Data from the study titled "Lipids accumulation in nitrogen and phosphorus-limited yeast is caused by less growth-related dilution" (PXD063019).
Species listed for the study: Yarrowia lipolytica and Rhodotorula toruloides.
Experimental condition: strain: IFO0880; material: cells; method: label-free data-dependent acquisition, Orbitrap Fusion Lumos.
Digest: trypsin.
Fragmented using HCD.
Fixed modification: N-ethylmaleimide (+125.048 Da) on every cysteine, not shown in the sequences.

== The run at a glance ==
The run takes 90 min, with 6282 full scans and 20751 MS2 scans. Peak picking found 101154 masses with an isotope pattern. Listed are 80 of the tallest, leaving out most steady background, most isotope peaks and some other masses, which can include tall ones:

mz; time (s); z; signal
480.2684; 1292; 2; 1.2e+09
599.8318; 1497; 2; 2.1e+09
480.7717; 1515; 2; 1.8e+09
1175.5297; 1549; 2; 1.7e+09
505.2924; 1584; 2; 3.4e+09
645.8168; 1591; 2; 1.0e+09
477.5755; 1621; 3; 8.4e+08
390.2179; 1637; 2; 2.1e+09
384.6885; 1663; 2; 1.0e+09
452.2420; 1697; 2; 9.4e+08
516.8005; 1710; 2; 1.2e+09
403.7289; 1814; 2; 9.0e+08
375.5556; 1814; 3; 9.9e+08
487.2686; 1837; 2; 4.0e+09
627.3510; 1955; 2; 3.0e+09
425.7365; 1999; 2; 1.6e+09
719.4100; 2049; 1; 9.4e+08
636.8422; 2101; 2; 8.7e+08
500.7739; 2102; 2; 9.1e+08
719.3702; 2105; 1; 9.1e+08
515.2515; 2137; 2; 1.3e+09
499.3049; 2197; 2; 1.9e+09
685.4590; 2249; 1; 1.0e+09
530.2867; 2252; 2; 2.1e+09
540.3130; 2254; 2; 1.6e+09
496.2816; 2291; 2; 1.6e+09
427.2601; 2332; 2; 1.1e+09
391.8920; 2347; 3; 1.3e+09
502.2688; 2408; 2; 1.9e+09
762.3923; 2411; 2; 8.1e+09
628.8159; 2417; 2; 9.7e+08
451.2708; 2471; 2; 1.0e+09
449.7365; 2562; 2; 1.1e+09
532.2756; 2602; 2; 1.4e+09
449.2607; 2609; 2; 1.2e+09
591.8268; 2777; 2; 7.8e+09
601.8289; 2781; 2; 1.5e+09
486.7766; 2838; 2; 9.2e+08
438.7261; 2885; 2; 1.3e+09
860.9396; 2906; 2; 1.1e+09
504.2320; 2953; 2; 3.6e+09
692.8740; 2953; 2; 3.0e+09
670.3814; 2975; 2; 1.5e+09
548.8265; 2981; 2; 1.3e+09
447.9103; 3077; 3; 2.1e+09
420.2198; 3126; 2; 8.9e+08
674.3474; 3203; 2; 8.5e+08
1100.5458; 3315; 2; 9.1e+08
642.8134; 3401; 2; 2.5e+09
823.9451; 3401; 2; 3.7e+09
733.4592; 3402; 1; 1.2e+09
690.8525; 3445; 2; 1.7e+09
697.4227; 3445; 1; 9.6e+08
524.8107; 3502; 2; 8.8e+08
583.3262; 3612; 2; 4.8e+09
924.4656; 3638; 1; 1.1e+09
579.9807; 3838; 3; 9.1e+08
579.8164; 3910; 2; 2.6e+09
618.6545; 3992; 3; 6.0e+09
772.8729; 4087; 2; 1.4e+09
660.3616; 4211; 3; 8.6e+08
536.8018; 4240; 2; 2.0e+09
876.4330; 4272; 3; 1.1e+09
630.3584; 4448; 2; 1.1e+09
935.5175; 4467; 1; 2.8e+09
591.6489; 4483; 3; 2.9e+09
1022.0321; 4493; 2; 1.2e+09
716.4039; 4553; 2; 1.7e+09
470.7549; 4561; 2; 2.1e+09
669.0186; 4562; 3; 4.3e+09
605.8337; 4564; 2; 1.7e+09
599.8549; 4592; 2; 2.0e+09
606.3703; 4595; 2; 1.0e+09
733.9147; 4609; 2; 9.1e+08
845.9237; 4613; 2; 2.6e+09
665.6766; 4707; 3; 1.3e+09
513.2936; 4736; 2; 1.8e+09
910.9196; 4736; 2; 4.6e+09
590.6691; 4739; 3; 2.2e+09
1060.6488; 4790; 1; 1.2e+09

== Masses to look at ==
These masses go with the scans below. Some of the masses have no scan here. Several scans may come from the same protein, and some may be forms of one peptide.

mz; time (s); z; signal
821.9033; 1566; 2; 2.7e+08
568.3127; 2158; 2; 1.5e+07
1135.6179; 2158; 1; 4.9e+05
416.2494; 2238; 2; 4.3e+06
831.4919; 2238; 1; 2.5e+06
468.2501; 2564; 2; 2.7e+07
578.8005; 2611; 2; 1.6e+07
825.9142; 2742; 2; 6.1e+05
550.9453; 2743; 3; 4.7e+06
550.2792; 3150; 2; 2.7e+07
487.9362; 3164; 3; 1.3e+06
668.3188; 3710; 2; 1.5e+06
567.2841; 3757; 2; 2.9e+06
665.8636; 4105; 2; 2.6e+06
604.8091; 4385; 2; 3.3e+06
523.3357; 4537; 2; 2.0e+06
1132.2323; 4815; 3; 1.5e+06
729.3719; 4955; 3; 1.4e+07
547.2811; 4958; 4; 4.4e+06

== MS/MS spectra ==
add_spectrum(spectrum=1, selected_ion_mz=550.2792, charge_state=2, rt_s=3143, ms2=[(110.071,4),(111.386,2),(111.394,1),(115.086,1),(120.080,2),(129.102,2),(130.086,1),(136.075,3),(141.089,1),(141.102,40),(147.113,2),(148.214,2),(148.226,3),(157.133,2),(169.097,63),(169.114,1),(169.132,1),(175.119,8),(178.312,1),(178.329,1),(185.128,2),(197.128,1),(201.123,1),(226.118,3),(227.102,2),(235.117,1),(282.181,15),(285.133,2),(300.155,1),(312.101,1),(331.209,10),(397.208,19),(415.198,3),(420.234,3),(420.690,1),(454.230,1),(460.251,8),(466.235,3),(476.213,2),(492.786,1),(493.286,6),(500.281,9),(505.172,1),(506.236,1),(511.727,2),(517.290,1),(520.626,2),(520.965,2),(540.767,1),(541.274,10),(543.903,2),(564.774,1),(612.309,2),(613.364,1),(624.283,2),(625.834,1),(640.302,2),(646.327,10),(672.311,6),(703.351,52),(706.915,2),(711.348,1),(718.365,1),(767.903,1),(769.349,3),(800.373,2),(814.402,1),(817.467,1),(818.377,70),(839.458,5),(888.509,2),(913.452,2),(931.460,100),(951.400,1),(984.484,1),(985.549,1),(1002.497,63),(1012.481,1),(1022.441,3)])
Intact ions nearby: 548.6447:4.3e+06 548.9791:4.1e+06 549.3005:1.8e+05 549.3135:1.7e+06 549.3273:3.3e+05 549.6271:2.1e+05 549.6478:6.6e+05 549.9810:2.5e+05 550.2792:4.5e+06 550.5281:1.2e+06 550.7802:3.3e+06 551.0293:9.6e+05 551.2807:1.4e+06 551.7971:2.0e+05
Call: PALDGWEGVR (confidence 0.99)
Source protein: Holocytochrome c-type synthase (FGENESH: predicted gene_11.126, A0A0K3CJF0)
Marked peaks: a2+ 141.102, int(AL-CO) 157.133, b2+ 169.097, y1+ 175.119, int(AL) 185.128, b3+ 282.181, int(ALD) 300.155, y3+ 331.209, b4+ 397.208, b5+ 454.230, y4+ 460.251, y8++ 466.235, precursor-H2O++ 541.274, a6+ 612.309, b6+ 640.302, y5+ 646.327, y6+ 703.351, b7+ 769.349, y7-H2O+ 800.373, y7+ 818.377, y8-H2O+ 913.452, y8+ 931.460, y9-H2O+ 984.484, y9+ 1002.497

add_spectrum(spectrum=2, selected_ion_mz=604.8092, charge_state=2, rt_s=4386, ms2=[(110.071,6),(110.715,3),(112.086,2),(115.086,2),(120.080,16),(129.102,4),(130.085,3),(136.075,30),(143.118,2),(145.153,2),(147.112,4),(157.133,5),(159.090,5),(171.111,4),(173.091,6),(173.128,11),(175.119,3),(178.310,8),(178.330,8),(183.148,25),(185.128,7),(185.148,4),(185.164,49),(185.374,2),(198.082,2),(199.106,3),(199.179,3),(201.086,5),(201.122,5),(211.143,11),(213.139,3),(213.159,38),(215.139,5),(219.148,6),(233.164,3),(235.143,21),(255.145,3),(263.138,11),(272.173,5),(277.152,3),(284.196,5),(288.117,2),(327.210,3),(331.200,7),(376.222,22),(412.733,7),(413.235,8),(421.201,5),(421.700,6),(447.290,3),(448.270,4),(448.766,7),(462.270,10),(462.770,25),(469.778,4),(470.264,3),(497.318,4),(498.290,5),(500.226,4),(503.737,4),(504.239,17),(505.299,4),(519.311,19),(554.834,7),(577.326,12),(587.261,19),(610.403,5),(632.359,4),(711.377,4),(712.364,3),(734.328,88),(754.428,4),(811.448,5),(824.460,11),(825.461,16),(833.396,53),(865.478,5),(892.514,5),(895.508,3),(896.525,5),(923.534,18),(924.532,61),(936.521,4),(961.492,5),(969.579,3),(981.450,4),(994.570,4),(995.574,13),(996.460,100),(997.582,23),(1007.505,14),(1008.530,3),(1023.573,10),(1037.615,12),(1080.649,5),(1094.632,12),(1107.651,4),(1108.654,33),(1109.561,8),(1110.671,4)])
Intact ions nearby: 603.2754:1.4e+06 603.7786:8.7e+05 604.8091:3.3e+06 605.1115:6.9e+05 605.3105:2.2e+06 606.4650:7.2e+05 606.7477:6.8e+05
Call: VLYVFSCPR (confidence 0.99)
Source protein: RHTO0S01e16380g1_1 (RHTO0S_01e16380g, A0A061ALH4)
Marked peaks: R-NH3 immonium 112.086, F immonium 120.080, Y immonium 136.075, y1+ 175.119, a2+ 185.164, b2+ 213.159, y2-NH3+ 255.145, y2+ 272.173, b3+ 376.222, y3+ 500.226, y4+ 587.261, y5+ 734.328, y6+ 833.396, y7+ 996.460

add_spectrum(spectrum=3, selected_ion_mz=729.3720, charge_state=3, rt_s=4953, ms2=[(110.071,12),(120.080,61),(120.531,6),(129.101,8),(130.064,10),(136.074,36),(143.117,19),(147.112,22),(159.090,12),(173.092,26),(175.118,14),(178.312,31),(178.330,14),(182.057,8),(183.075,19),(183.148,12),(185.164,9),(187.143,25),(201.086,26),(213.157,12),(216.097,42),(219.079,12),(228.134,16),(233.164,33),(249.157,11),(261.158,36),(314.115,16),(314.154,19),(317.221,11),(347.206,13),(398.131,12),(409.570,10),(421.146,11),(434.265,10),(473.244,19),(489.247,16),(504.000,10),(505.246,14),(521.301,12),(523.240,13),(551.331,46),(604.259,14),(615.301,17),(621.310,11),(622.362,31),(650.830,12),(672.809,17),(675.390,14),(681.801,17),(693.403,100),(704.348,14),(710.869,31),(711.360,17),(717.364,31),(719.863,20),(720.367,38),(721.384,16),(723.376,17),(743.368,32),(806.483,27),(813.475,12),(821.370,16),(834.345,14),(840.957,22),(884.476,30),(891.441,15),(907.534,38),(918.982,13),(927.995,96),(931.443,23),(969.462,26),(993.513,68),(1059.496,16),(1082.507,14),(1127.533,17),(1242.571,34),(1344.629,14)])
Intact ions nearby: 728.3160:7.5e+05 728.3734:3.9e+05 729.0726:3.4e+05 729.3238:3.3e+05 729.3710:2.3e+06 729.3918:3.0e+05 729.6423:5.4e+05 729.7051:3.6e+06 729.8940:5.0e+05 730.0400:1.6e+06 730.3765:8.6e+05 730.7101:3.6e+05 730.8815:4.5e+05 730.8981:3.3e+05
Call: EAMSSFLHTFQTLAAPHGLK (confidence 0.99)
Source protein: Proteophosphoglycan 5 (AAT19DRAFT_10335, A0A2T0A0E3)
Marked peaks: H immonium 110.071, F immonium 120.080, y1-H2O+ 129.101, y1+ 147.112, a2+ 173.092, b2-H2O+ 183.075, b2+ 201.086, int(MS) 219.079, int(FL-CO) 233.164, int(FL) 261.158, b3-H2O+ 314.115, y3+ 317.221, y7++ 347.206, y5+ 551.331, y6+ 622.362, b12-H2O++ 681.801, y7+ 693.403, precursor-H2O+++ 723.376, y8+ 806.483, y15++ 840.957, y16++ 884.476, y9+ 907.534, y17-H2O++ 918.982, y17++ 927.995, y18++ 993.513

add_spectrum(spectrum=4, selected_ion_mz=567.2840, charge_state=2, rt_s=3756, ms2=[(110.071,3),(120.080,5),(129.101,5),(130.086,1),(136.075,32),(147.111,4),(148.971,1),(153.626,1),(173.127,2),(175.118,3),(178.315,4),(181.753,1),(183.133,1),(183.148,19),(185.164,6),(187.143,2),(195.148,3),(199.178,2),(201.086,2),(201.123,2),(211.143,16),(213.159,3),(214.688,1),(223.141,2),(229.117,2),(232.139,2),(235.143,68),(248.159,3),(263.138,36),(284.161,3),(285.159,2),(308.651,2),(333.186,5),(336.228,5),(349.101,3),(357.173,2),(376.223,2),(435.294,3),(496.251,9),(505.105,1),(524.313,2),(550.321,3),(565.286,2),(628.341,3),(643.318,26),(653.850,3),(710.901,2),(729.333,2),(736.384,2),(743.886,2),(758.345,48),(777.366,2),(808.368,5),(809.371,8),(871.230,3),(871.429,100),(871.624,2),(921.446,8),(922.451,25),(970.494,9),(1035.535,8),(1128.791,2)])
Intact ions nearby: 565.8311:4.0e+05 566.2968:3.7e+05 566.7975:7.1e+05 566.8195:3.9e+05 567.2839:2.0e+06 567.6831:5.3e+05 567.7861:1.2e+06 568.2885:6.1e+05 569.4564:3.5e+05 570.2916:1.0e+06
Call: YVIDFYTGR (confidence 0.99)
Source protein: Holocytochrome c-type synthase (FGENESH: predicted gene_11.126, A0A0K3CJF0)
Marked peaks: F immonium 120.080, Y immonium 136.075, y1+ 175.118, int(VI-CO) 185.164, int(ID-CO) 201.123, int(VI) 213.159, int(ID) 229.117, y2+ 232.139, a2+ 235.143, b2+ 263.138, y3+ 333.186, b3+ 376.223, y4+ 496.251, y5+ 643.318, y6+ 758.345, y7+ 871.429, y8+ 970.494

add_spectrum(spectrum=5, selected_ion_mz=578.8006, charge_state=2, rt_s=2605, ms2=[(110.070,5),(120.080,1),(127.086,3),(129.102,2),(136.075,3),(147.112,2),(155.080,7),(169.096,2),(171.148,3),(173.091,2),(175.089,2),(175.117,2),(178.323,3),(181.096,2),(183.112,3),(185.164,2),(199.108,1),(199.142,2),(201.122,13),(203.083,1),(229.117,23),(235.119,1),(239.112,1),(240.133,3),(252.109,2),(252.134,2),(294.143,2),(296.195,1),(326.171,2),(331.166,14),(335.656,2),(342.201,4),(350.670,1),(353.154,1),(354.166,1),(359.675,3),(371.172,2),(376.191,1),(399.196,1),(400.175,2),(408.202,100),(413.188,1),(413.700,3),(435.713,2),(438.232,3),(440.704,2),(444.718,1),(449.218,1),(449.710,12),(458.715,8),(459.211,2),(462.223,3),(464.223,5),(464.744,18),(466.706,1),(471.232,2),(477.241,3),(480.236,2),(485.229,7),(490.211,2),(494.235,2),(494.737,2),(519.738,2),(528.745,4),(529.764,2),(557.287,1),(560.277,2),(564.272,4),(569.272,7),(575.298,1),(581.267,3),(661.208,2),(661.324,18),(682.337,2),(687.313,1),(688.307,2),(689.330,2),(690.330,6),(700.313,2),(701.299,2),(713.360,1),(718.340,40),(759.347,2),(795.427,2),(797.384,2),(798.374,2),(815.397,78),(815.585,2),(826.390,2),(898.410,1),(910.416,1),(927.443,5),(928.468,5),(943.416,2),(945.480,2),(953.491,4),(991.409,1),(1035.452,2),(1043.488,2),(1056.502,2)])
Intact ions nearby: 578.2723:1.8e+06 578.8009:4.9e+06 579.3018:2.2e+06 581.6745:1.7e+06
Call: LDLPGPSTNSR (confidence 0.99)
Source protein: Mon2 C-terminal domain-containing protein (FGENESH: predicted gene_15.88, A0A0K3CUK1)
Marked peaks: int(PG-CO) 127.086, int(PG) 155.080, y1+ 175.117, a2+ 201.122, b2+ 229.117, int(PGP) 252.134, int(DLP) 326.171, y6++ 331.166, b3+ 342.201, y7-H2O++ 350.670, y7++ 359.675, y3+ 376.191, y8-H2O++ 399.196, y8++ 408.202, y9++ 464.744, y4+ 477.241, y5+ 564.272, y6+ 661.324, y7+ 718.340, y8-H2O+ 797.384, y8-NH3+ 798.374, y8+ 815.397, y9+ 928.468

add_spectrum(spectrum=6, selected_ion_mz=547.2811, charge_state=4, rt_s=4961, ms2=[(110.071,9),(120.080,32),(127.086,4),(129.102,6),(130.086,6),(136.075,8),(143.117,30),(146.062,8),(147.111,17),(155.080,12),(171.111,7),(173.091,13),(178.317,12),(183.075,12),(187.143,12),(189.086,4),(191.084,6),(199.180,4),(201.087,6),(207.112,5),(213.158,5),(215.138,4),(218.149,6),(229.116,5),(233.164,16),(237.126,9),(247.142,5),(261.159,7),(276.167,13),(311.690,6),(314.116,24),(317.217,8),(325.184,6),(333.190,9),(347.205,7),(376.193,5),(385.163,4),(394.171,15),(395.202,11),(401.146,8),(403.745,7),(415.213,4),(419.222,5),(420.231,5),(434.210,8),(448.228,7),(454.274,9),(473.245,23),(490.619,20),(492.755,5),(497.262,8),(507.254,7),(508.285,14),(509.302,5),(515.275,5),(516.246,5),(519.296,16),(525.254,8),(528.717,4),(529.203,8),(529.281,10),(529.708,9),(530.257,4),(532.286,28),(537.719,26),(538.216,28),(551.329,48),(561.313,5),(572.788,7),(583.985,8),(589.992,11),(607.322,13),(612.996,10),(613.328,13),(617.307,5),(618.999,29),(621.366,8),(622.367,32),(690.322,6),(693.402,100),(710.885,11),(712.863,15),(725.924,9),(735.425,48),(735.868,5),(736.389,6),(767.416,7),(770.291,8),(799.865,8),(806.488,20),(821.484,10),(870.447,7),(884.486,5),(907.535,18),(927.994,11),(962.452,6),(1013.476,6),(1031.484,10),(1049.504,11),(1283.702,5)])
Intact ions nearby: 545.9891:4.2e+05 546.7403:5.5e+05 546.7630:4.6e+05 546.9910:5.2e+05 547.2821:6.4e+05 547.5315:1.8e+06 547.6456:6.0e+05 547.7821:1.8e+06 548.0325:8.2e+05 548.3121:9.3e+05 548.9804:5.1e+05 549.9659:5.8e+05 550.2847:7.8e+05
The same neutral mass as scan 3, at another charge and at about the same time. Shared peaks include that scan's y5+, y6+, y7+, y7++, y8+, y9+, y16++ and y17++.
Call: EAMSSFLHTFQTLAAPHGLK (confidence 0.99)
Source protein: Proteophosphoglycan 5 (AAT19DRAFT_10335, A0A2T0A0E3)
Marked peaks: H immonium 110.071, F immonium 120.080, y1-H2O+ 129.102, y1-NH3+ 130.086, int(GL-CO) 143.117, y1+ 147.111, int(GL) 171.111, a2+ 173.091, b2-H2O+ 183.075, int(TL-CO) 187.143, b2+ 201.087, int(TL) 215.138, int(FL-CO) 233.164, int(FL) 261.159, y5++ 276.167, y6++ 311.690, b3-H2O+ 314.116, y3+ 317.217, y7++ 347.205, b4-H2O+ 401.146, y8++ 403.745, y4+ 454.274, y18++++ 497.262, y10-H2O++ 509.302, y5+ 551.329, y16+++ 589.992, y17+++ 618.999, y6+ 622.367, y7+ 693.402, y13++ 710.885, y14++ 767.416, y8+ 806.488, y16++ 884.486, y9+ 907.535, y17++ 927.994, y12+ 1283.702

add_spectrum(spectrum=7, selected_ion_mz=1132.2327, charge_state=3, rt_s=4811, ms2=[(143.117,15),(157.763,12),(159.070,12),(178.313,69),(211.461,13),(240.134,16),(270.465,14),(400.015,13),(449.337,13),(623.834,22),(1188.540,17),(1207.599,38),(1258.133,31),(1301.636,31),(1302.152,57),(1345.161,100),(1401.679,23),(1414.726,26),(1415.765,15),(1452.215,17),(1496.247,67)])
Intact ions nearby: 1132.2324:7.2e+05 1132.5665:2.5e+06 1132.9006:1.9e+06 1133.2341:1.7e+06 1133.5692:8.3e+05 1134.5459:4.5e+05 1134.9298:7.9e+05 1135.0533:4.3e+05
Call: GLSFSTISSTGGNASIIHYSPAPNGQSAVIDAFK (confidence 0.60)
Source protein: Creatinase/aminopeptidase (AAT19DRAFT_9594, A0A2T0A2N5), if the peptide is right
Marked peaks: a2+ 143.117, b3-H2O+ 240.134, y12++ 623.834, y24++ 1207.599, y25++ 1258.133, y26++ 1301.636, y27++ 1345.161, b29++ 1401.679, y14+ 1414.726, y29++ 1452.215

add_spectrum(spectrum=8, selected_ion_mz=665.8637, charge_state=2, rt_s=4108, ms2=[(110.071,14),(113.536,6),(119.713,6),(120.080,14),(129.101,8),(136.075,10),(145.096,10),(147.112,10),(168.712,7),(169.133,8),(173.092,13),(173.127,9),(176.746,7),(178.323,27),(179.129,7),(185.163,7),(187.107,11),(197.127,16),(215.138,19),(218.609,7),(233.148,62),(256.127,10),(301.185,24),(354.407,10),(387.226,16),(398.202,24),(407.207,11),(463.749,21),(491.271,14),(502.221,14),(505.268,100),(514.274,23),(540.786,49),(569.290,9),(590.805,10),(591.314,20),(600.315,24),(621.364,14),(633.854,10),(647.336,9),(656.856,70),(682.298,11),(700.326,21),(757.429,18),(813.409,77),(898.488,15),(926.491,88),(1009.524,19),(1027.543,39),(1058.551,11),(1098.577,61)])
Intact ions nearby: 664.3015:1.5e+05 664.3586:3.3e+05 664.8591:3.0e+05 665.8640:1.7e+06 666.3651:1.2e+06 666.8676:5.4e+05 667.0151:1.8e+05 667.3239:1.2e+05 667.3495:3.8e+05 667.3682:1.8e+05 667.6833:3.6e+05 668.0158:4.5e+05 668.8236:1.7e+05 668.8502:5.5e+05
Call: ERTDPTILTATL (confidence 0.99)
Source protein: Pre-rRNA-processing protein RIX1 (FGENESH: predicted gene_8.306, A0A0K3CJB4)
Marked peaks: int(TA-CO) 145.096, int(TA) 173.092, y2-H2O+ 215.138, y2+ 233.148, y4-H2O+ 387.226, b7-H2O++ 398.202, b7++ 407.207, b8++ 463.749, b4+ 502.221, b9-H2O++ 505.268, b9++ 514.274, b10-H2O++ 540.786, b11-H2O++ 591.314, b11++ 600.315, precursor-H2O++ 656.856, b6+ 700.326, b7+ 813.409, b8+ 926.491, b9-H2O+ 1009.524, b9+ 1027.543, b10+ 1098.577

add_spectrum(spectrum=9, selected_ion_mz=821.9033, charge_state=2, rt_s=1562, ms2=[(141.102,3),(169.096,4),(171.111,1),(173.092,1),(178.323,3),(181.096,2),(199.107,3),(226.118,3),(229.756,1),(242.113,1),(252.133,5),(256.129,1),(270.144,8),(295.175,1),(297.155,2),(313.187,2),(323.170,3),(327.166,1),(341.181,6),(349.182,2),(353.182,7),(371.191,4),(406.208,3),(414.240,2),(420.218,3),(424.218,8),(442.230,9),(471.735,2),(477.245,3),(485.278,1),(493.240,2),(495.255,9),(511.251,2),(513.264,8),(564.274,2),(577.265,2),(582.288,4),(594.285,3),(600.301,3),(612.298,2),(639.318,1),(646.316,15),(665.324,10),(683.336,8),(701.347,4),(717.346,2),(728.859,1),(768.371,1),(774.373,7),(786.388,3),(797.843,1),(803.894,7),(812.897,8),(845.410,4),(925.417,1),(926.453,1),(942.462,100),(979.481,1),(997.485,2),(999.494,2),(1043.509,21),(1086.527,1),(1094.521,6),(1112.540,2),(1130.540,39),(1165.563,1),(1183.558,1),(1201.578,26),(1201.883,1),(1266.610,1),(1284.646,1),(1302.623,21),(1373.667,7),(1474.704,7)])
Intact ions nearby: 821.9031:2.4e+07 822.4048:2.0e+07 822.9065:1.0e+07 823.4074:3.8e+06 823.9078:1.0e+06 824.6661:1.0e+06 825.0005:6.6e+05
Call: APTATASTPAGAPEASSR (confidence 0.99)
Source protein: Small ribosomal subunit protein mS33 (FGENESH: predicted gene_7.183, A0A0K3CH63)
Marked peaks: a2+ 141.102, b2+ 169.096, int(PT-CO) 171.111, int(TA) 173.092, int(PT-H2O) 181.096, int(PT) 199.107, int(PAG) 226.118, b3-H2O+ 252.133, b3+ 270.144, int(PAGA) 297.155, a4+ 313.187, b4-H2O+ 323.170, int(TPAG) 327.166, b4+ 341.181, y3+ 349.182, int(PTAT) 371.191, y4+ 420.218, b5-H2O+ 424.218, b5+ 442.230, y10++ 471.735, b6-H2O+ 495.255, b6+ 513.264, b7-H2O+ 582.288, b7+ 600.301, y6+ 646.316, b8-H2O+ 683.336, b8+ 701.347, y7+ 717.346, y16-H2O++ 728.859, y8+ 774.373, y17++ 786.388, precursor-H2O++ 812.897, y9+ 845.410, b11+ 926.453, y10+ 942.462, b12-H2O+ 979.481, b12+ 997.485, y11+ 1043.509, y12-H2O+ 1112.540, y12+ 1130.540, y13-H2O+ 1183.558, y13+ 1201.578, y14+ 1302.623, y15+ 1373.667, y16+ 1474.704

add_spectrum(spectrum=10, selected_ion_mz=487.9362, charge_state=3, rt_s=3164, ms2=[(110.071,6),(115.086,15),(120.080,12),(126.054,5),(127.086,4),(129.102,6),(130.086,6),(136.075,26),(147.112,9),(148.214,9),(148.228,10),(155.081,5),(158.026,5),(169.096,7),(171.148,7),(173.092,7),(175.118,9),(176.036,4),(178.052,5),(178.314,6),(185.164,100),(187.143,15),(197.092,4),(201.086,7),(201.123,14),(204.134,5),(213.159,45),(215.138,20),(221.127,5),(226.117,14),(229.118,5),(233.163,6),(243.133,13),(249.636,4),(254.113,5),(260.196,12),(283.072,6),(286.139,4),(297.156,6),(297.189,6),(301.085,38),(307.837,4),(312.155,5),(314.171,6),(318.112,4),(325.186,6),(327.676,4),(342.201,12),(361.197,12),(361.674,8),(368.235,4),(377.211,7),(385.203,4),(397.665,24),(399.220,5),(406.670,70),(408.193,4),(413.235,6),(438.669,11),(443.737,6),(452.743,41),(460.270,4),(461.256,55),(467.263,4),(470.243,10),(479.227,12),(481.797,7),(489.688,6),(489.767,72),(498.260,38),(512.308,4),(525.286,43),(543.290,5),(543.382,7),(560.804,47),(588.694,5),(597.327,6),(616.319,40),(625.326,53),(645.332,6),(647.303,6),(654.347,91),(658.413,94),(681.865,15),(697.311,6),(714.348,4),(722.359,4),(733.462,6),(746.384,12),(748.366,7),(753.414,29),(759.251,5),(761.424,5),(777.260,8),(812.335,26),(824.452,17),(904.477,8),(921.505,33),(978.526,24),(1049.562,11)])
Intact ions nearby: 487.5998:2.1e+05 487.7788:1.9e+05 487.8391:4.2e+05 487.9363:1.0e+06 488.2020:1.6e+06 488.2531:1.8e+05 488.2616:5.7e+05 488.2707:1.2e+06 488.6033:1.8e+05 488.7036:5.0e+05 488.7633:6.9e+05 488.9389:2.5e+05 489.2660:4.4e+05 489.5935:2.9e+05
Call: VLEAAGPAVGVHWR (confidence 0.99)
Source protein: Proteophosphoglycan 5 (AAT19DRAFT_10335, A0A2T0A0E3)
Marked peaks: H immonium 110.071, int(GP-CO) 127.086, int(GP) 155.081, int(PA) 169.096, int(EA-CO) 173.092, y1+ 175.118, a2+ 185.164, int(EA) 201.086, b2+ 213.159, int(LE-CO) 215.138, int(AGP) 226.117, int(LE) 243.133, int(AAGP) 297.156, int(LEA) 314.171, int(GPAV) 325.186, y5++ 327.676, b3+ 342.201, y2+ 361.197, y6++ 377.211, b4+ 413.235, y8-NH3++ 452.743, y8++ 461.256, y9++ 489.767, y3+ 498.260, y10++ 525.286, y11++ 560.804, y4+ 597.327, y12-H2O++ 616.319, y12++ 625.326, y5+ 654.347, y13++ 681.865, y6+ 753.414, y7+ 824.452, y8-NH3+ 904.477, y8+ 921.505, y9+ 978.526, y10+ 1049.562

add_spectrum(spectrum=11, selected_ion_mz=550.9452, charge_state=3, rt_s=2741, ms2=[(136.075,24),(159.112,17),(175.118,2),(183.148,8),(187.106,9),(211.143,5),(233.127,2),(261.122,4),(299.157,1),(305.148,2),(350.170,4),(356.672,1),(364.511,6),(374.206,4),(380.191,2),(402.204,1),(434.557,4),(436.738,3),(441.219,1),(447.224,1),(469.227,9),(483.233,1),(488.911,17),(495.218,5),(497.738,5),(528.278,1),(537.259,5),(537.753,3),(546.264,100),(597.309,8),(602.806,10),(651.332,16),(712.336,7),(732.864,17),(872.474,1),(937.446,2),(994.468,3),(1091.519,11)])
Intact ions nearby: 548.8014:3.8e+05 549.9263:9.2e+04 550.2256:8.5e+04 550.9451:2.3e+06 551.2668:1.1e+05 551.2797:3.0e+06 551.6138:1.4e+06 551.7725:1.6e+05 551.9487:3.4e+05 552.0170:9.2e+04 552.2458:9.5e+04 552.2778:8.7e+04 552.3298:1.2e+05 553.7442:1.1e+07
Call: SVYPLPGPQN[Deamidated]GVHER (confidence 0.99)
Source protein: BY PROTMAP: gi|472585391|gb|EMS22945.1| cyclin-dependent protein kinase [Rhodosporidium toruloides NP11] gi|647399498|emb|CDR44325.1| RHTO0S09e02630g1_1 [Rhodosporidium toruloides] (FGENESH: predicted gene_11.236, A0A0K3CJM9)
Marked peaks: Y immonium 136.075, a2+ 159.112, y1+ 175.118, int(PL-CO) 183.148, b2+ 187.106, int(PL) 211.143, int(YP-CO) 233.127, int(YP) 261.122, y5++ 299.157, b3+ 350.170, y6++ 356.672, int(YPL) 374.206, int(PGPQ) 380.191, y12+++ 434.557, y3+ 441.219, b4+ 447.224, y8++ 469.227, y13+++ 488.911, int(PGPQN[Deamidated]) 495.218, y9++ 497.738, y10-H2O++ 537.259, y10-NH3++ 537.753, y10++ 546.264, y5+ 597.309, y11++ 602.806, y12++ 651.332, y6+ 712.336, y13++ 732.864, y8+ 937.446, y9+ 994.468, y10+ 1091.519

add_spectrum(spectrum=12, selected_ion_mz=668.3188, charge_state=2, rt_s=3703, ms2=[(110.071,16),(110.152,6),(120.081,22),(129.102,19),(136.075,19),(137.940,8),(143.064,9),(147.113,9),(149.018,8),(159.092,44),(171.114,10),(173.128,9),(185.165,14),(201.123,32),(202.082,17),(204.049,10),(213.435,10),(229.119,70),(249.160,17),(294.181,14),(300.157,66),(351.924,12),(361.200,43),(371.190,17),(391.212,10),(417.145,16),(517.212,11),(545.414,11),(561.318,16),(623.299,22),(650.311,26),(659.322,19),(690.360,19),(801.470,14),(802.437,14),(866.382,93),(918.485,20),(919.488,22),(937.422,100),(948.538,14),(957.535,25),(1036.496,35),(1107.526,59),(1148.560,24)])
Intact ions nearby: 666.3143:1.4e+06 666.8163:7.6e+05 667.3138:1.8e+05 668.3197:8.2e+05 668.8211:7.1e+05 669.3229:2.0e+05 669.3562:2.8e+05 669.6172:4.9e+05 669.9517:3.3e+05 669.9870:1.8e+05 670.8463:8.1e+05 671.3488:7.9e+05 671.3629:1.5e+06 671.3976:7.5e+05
Call: VEAVAGADFDWR (confidence 0.99)
Source protein: C2 domain protein (AAT19DRAFT_12359, A0A2T0AG04)
Marked peaks: F immonium 120.081, W immonium 159.092, int(AV) 171.114, a2+ 201.123, b2+ 229.119, b3+ 300.157, y2+ 361.200, y4+ 623.299, precursor-H2O++ 659.322, y7+ 866.382, y8+ 937.422, y9+ 1036.496, y10+ 1107.526

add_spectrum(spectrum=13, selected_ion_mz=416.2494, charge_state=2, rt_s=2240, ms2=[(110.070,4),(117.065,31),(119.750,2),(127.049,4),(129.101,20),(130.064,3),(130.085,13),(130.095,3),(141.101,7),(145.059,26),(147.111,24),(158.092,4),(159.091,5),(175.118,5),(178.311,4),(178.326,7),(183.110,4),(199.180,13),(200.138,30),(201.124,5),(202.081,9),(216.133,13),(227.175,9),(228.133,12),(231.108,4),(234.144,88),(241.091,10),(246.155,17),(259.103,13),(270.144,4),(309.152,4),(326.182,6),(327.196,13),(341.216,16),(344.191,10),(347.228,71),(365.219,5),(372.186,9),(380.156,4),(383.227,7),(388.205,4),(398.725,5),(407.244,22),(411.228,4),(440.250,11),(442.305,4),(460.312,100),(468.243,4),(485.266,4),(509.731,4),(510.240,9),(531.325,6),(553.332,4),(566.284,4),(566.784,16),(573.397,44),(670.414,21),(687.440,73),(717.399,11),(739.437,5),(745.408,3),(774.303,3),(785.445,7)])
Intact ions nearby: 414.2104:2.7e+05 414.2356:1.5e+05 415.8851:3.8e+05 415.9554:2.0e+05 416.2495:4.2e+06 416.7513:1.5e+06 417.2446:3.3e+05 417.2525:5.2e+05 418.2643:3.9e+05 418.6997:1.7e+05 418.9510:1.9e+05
Call: GSNILLSK (confidence 0.99)
Source protein: BY PROTMAP: gi|472585391|gb|EMS22945.1| cyclin-dependent protein kinase [Rhodosporidium toruloides NP11] gi|647399498|emb|CDR44325.1| RHTO0S09e02630g1_1 [Rhodosporidium toruloides] (FGENESH: predicted gene_11.236, A0A0K3CJM9)
Marked peaks: a2+ 117.065, b2-H2O+ 127.049, y1-H2O+ 129.101, y1-NH3+ 130.085, b2+ 145.059, y1+ 147.111, int(IL-CO) 199.180, int(NI-CO) 200.138, int(LS) 201.124, int(SN) 202.081, y2-H2O+ 216.133, int(IL) 227.175, int(NI) 228.133, a3+ 231.108, y2+ 234.144, b3-H2O+ 241.091, b3+ 259.103, int(NIL) 341.216, a4+ 344.191, y3+ 347.228, b4+ 372.186, precursor-H2O++ 407.244, y4-H2O+ 442.305, y4+ 460.312, b5-NH3+ 468.243, b5+ 485.266, y5+ 573.397, y6-NH3+ 670.414, y6+ 687.440

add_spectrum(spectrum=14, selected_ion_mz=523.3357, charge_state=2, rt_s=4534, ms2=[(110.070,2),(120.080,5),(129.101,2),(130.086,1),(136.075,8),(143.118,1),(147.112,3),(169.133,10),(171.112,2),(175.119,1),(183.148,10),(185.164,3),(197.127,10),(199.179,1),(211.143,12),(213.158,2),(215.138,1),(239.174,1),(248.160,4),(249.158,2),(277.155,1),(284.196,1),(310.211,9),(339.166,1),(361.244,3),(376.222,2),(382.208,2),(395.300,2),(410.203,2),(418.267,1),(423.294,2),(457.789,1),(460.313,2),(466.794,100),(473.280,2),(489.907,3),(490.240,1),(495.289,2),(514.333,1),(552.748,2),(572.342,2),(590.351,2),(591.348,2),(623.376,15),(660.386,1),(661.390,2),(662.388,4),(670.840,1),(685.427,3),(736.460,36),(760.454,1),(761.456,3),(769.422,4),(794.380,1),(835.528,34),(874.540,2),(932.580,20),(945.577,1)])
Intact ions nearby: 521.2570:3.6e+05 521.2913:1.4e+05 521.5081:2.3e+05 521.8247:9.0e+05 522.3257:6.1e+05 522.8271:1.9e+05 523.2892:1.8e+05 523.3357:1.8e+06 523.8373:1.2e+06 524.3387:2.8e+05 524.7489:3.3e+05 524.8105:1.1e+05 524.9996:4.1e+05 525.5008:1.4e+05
Call: LPVLYVLTK (confidence 0.99)
Source protein: 2-(3-amino-3-carboxypropyl)histidine synthase subunit 2 (FGENESH: predicted gene_3.567, A0A0K3CCG8)
Marked peaks: y1-H2O+ 129.101, y1-NH3+ 130.086, Y immonium 136.075, y1+ 147.112, int(PV-CO) 169.133, a2+ 183.148, int(VL-CO) 185.164, int(PV) 197.127, b2+ 211.143, int(VL) 213.158, int(LT) 215.138, y2+ 248.160, int(LY-CO) 249.158, int(LY) 277.155, b3+ 310.211, y3+ 361.244, int(VLY) 376.222, a4+ 395.300, y7++ 418.267, b4+ 423.294, y8-H2O++ 457.789, y4+ 460.313, y8++ 466.794, precursor-H2O++ 514.333, int(PVLYV) 572.342, y5+ 623.376, b6+ 685.427, y6+ 736.460, y7+ 835.528, y8+ 932.580

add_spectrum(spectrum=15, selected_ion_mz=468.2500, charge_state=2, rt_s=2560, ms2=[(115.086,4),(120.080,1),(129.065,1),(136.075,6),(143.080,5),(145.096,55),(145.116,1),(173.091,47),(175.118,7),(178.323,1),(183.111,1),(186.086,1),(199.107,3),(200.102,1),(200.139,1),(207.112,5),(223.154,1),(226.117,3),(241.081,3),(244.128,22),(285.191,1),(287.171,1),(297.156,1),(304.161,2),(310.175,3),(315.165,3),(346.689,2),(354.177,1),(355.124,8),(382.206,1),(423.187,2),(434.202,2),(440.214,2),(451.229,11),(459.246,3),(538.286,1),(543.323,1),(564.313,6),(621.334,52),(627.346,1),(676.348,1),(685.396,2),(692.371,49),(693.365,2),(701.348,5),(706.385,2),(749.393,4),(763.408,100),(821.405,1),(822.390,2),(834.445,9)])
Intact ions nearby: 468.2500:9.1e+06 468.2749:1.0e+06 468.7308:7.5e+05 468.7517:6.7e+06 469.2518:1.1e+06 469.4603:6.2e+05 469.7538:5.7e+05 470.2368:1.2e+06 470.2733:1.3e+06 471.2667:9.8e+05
Call: TAAAGLFER (confidence 0.99)
Source protein: BY PROTMAP: gi|472584788|gb|EMS22363.1| UDP-glucose:glycoprotein glucosyltransferase [Rhodosporidium toruloides NP11] gi|647401077|emb|CDR47046.1| RHTO0S13e05138g1_1 [Rhodosporidium toruloides] (FGENESH: predicted gene_18.98, A0A0K3CW64)
Marked peaks: int(AA-CO) 115.086, F immonium 120.080, int(AG) 129.065, int(AA) 143.080, a2+ 145.096, b2+ 173.091, y1+ 175.118, int(AAG) 200.102, b3-H2O+ 226.117, b3+ 244.128, a4+ 287.171, b4-H2O+ 297.156, y2+ 304.161, b4+ 315.165, y6++ 346.689, b5-H2O+ 354.177, y7++ 382.206, y3-NH3+ 434.202, y3+ 451.229, precursor-H2O++ 459.246, y4+ 564.313, y5+ 621.334, y6+ 692.371, y7+ 763.408, y8+ 834.445

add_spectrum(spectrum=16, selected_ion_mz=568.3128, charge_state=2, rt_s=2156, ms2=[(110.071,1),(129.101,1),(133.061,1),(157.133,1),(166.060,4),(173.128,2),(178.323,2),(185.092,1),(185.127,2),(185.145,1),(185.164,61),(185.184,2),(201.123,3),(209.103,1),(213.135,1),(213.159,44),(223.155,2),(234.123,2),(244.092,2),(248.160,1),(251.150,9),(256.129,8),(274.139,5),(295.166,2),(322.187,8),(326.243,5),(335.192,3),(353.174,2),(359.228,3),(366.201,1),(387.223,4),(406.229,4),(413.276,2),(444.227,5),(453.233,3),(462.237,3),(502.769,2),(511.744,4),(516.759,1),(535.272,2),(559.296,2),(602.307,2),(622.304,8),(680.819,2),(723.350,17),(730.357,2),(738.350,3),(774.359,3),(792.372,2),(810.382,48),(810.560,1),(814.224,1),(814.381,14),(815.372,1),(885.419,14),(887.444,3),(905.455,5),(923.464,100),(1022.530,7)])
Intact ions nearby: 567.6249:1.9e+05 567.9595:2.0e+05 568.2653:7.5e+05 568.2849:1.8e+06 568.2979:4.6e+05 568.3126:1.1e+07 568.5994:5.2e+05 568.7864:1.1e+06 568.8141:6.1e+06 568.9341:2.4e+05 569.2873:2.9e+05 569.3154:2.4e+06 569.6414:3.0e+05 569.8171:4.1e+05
Call: LVLSTSEASTK (confidence 0.99)
Source protein: C2 domain protein (AAT19DRAFT_12359, A0A2T0AG04)
Marked peaks: y1-H2O+ 129.101, int(LS-CO) 173.128, a2+ 185.164, int(LS) 201.123, b2+ 213.159, y2+ 248.160, b3+ 326.243, y3+ 335.192, y7-H2O++ 353.174, y4+ 406.229, b4+ 413.276, y9-H2O++ 453.233, y9++ 462.237, y10-H2O++ 502.769, y5+ 535.272, y6+ 622.304, y7+ 723.350, y8-H2O+ 792.372, y8+ 810.382, y9-H2O+ 905.455, y9+ 923.464, y10+ 1022.530

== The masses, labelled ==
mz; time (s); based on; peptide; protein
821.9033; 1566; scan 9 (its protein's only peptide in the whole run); APTATASTPAGAPEASSR; Small ribosomal subunit protein mS33 (A0A0K3CH63) (rests on one peptide)
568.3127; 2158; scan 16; LVLSTSEASTK; C2 domain protein (A0A2T0AG04)
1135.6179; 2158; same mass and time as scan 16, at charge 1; LVLSTSEASTK; C2 domain protein (A0A2T0AG04)
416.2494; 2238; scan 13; GSNILLSK; BY PROTMAP: gi|472585391|gb|EMS22945.1| cyclin-dependent protein kinase [Rhodosporidium toruloides NP11] gi|647399498|emb|CDR44325.1| RHTO0S09e02630g1_1 [Rhodosporidium toruloides] (A0A0K3CJM9)
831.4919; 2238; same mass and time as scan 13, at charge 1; GSNILLSK; BY PROTMAP: gi|472585391|gb|EMS22945.1| cyclin-dependent protein kinase [Rhodosporidium toruloides NP11] gi|647399498|emb|CDR44325.1| RHTO0S09e02630g1_1 [Rhodosporidium toruloides] (A0A0K3CJM9)
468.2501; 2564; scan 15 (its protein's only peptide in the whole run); TAAAGLFER; BY PROTMAP: gi|472584788|gb|EMS22363.1| UDP-glucose:glycoprotein glucosyltransferase [Rhodosporidium toruloides NP11] gi|647401077|emb|CDR47046.1| RHTO0S13e05138g1_1 [Rhodosporidium toruloides] (A0A0K3CW64) (rests on one peptide)
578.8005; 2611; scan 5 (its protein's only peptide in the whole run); LDLPGPSTNSR; Mon2 C-terminal domain-containing protein (A0A0K3CUK1) (rests on one peptide)
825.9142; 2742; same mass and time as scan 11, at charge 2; SVYPLPGPQN[Deamidated]GVHER; BY PROTMAP: gi|472585391|gb|EMS22945.1| cyclin-dependent protein kinase [Rhodosporidium toruloides NP11] gi|647399498|emb|CDR44325.1| RHTO0S09e02630g1_1 [Rhodosporidium toruloides] (A0A0K3CJM9)
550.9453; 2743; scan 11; SVYPLPGPQN[Deamidated]GVHER; BY PROTMAP: gi|472585391|gb|EMS22945.1| cyclin-dependent protein kinase [Rhodosporidium toruloides NP11] gi|647399498|emb|CDR44325.1| RHTO0S09e02630g1_1 [Rhodosporidium toruloides] (A0A0K3CJM9)
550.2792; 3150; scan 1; PALDGWEGVR; Holocytochrome c-type synthase (A0A0K3CJF0)
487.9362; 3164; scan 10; VLEAAGPAVGVHWR; Proteophosphoglycan 5 (A0A2T0A0E3)
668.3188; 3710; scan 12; VEAVAGADFDWR; C2 domain protein (A0A2T0AG04)
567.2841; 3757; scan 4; YVIDFYTGR; Holocytochrome c-type synthase (A0A0K3CJF0)
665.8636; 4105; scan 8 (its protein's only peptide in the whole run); ERTDPTILTATL; Pre-rRNA-processing protein RIX1 (A0A0K3CJB4) (rests on one peptide)
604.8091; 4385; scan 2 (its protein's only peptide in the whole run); VLYVFSCPR; RHTO0S01e16380g1_1 (A0A061ALH4) (rests on one peptide)
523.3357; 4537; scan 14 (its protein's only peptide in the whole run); LPVLYVLTK; 2-(3-amino-3-carboxypropyl)histidine synthase subunit 2 (A0A0K3CCG8) (rests on one peptide)
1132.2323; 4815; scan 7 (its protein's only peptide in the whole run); GLSFSTISSTGGNASIIHYSPAPNGQSAVIDAFK (uncertain); Creatinase/aminopeptidase (A0A2T0A2N5), if the peptide is right (rests on one peptide)
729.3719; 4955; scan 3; EAMSSFLHTFQTLAAPHGLK; Proteophosphoglycan 5 (A0A2T0A0E3)
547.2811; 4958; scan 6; EAMSSFLHTFQTLAAPHGLK; Proteophosphoglycan 5 (A0A2T0A0E3)

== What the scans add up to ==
- Scans 1 and 4: 2 peptides of Holocytochrome c-type synthase (FGENESH: predicted gene_11.126, A0A0K3CJF0). These scans cover residues 263-271 and 306-315 of its 340 residues.
- Scans 3, 6 and 10: 2 peptides of Proteophosphoglycan 5 (AAT19DRAFT_10335, A0A2T0A0E3). These scans cover residues 748-761 and 841-860 of its 964 residues.
- Scans 11 and 13: 2 peptides of BY PROTMAP: gi|472585391|gb|EMS22945.1| cyclin-dependent protein kinase [Rhodosporidium toruloides NP11] gi|647399498|emb|CDR44325.1| RHTO0S09e02630g1_1 [Rhodosporidium toruloides] (FGENESH: predicted gene_11.236, A0A0K3CJM9). These scans cover residues 464-478 and 960-967 of its 1157 residues.
- Scans 12 and 16: 2 peptides of C2 domain protein (AAT19DRAFT_12359, A0A2T0AG04). These scans cover residues 910-921 and 925-935 of its 1156 residues.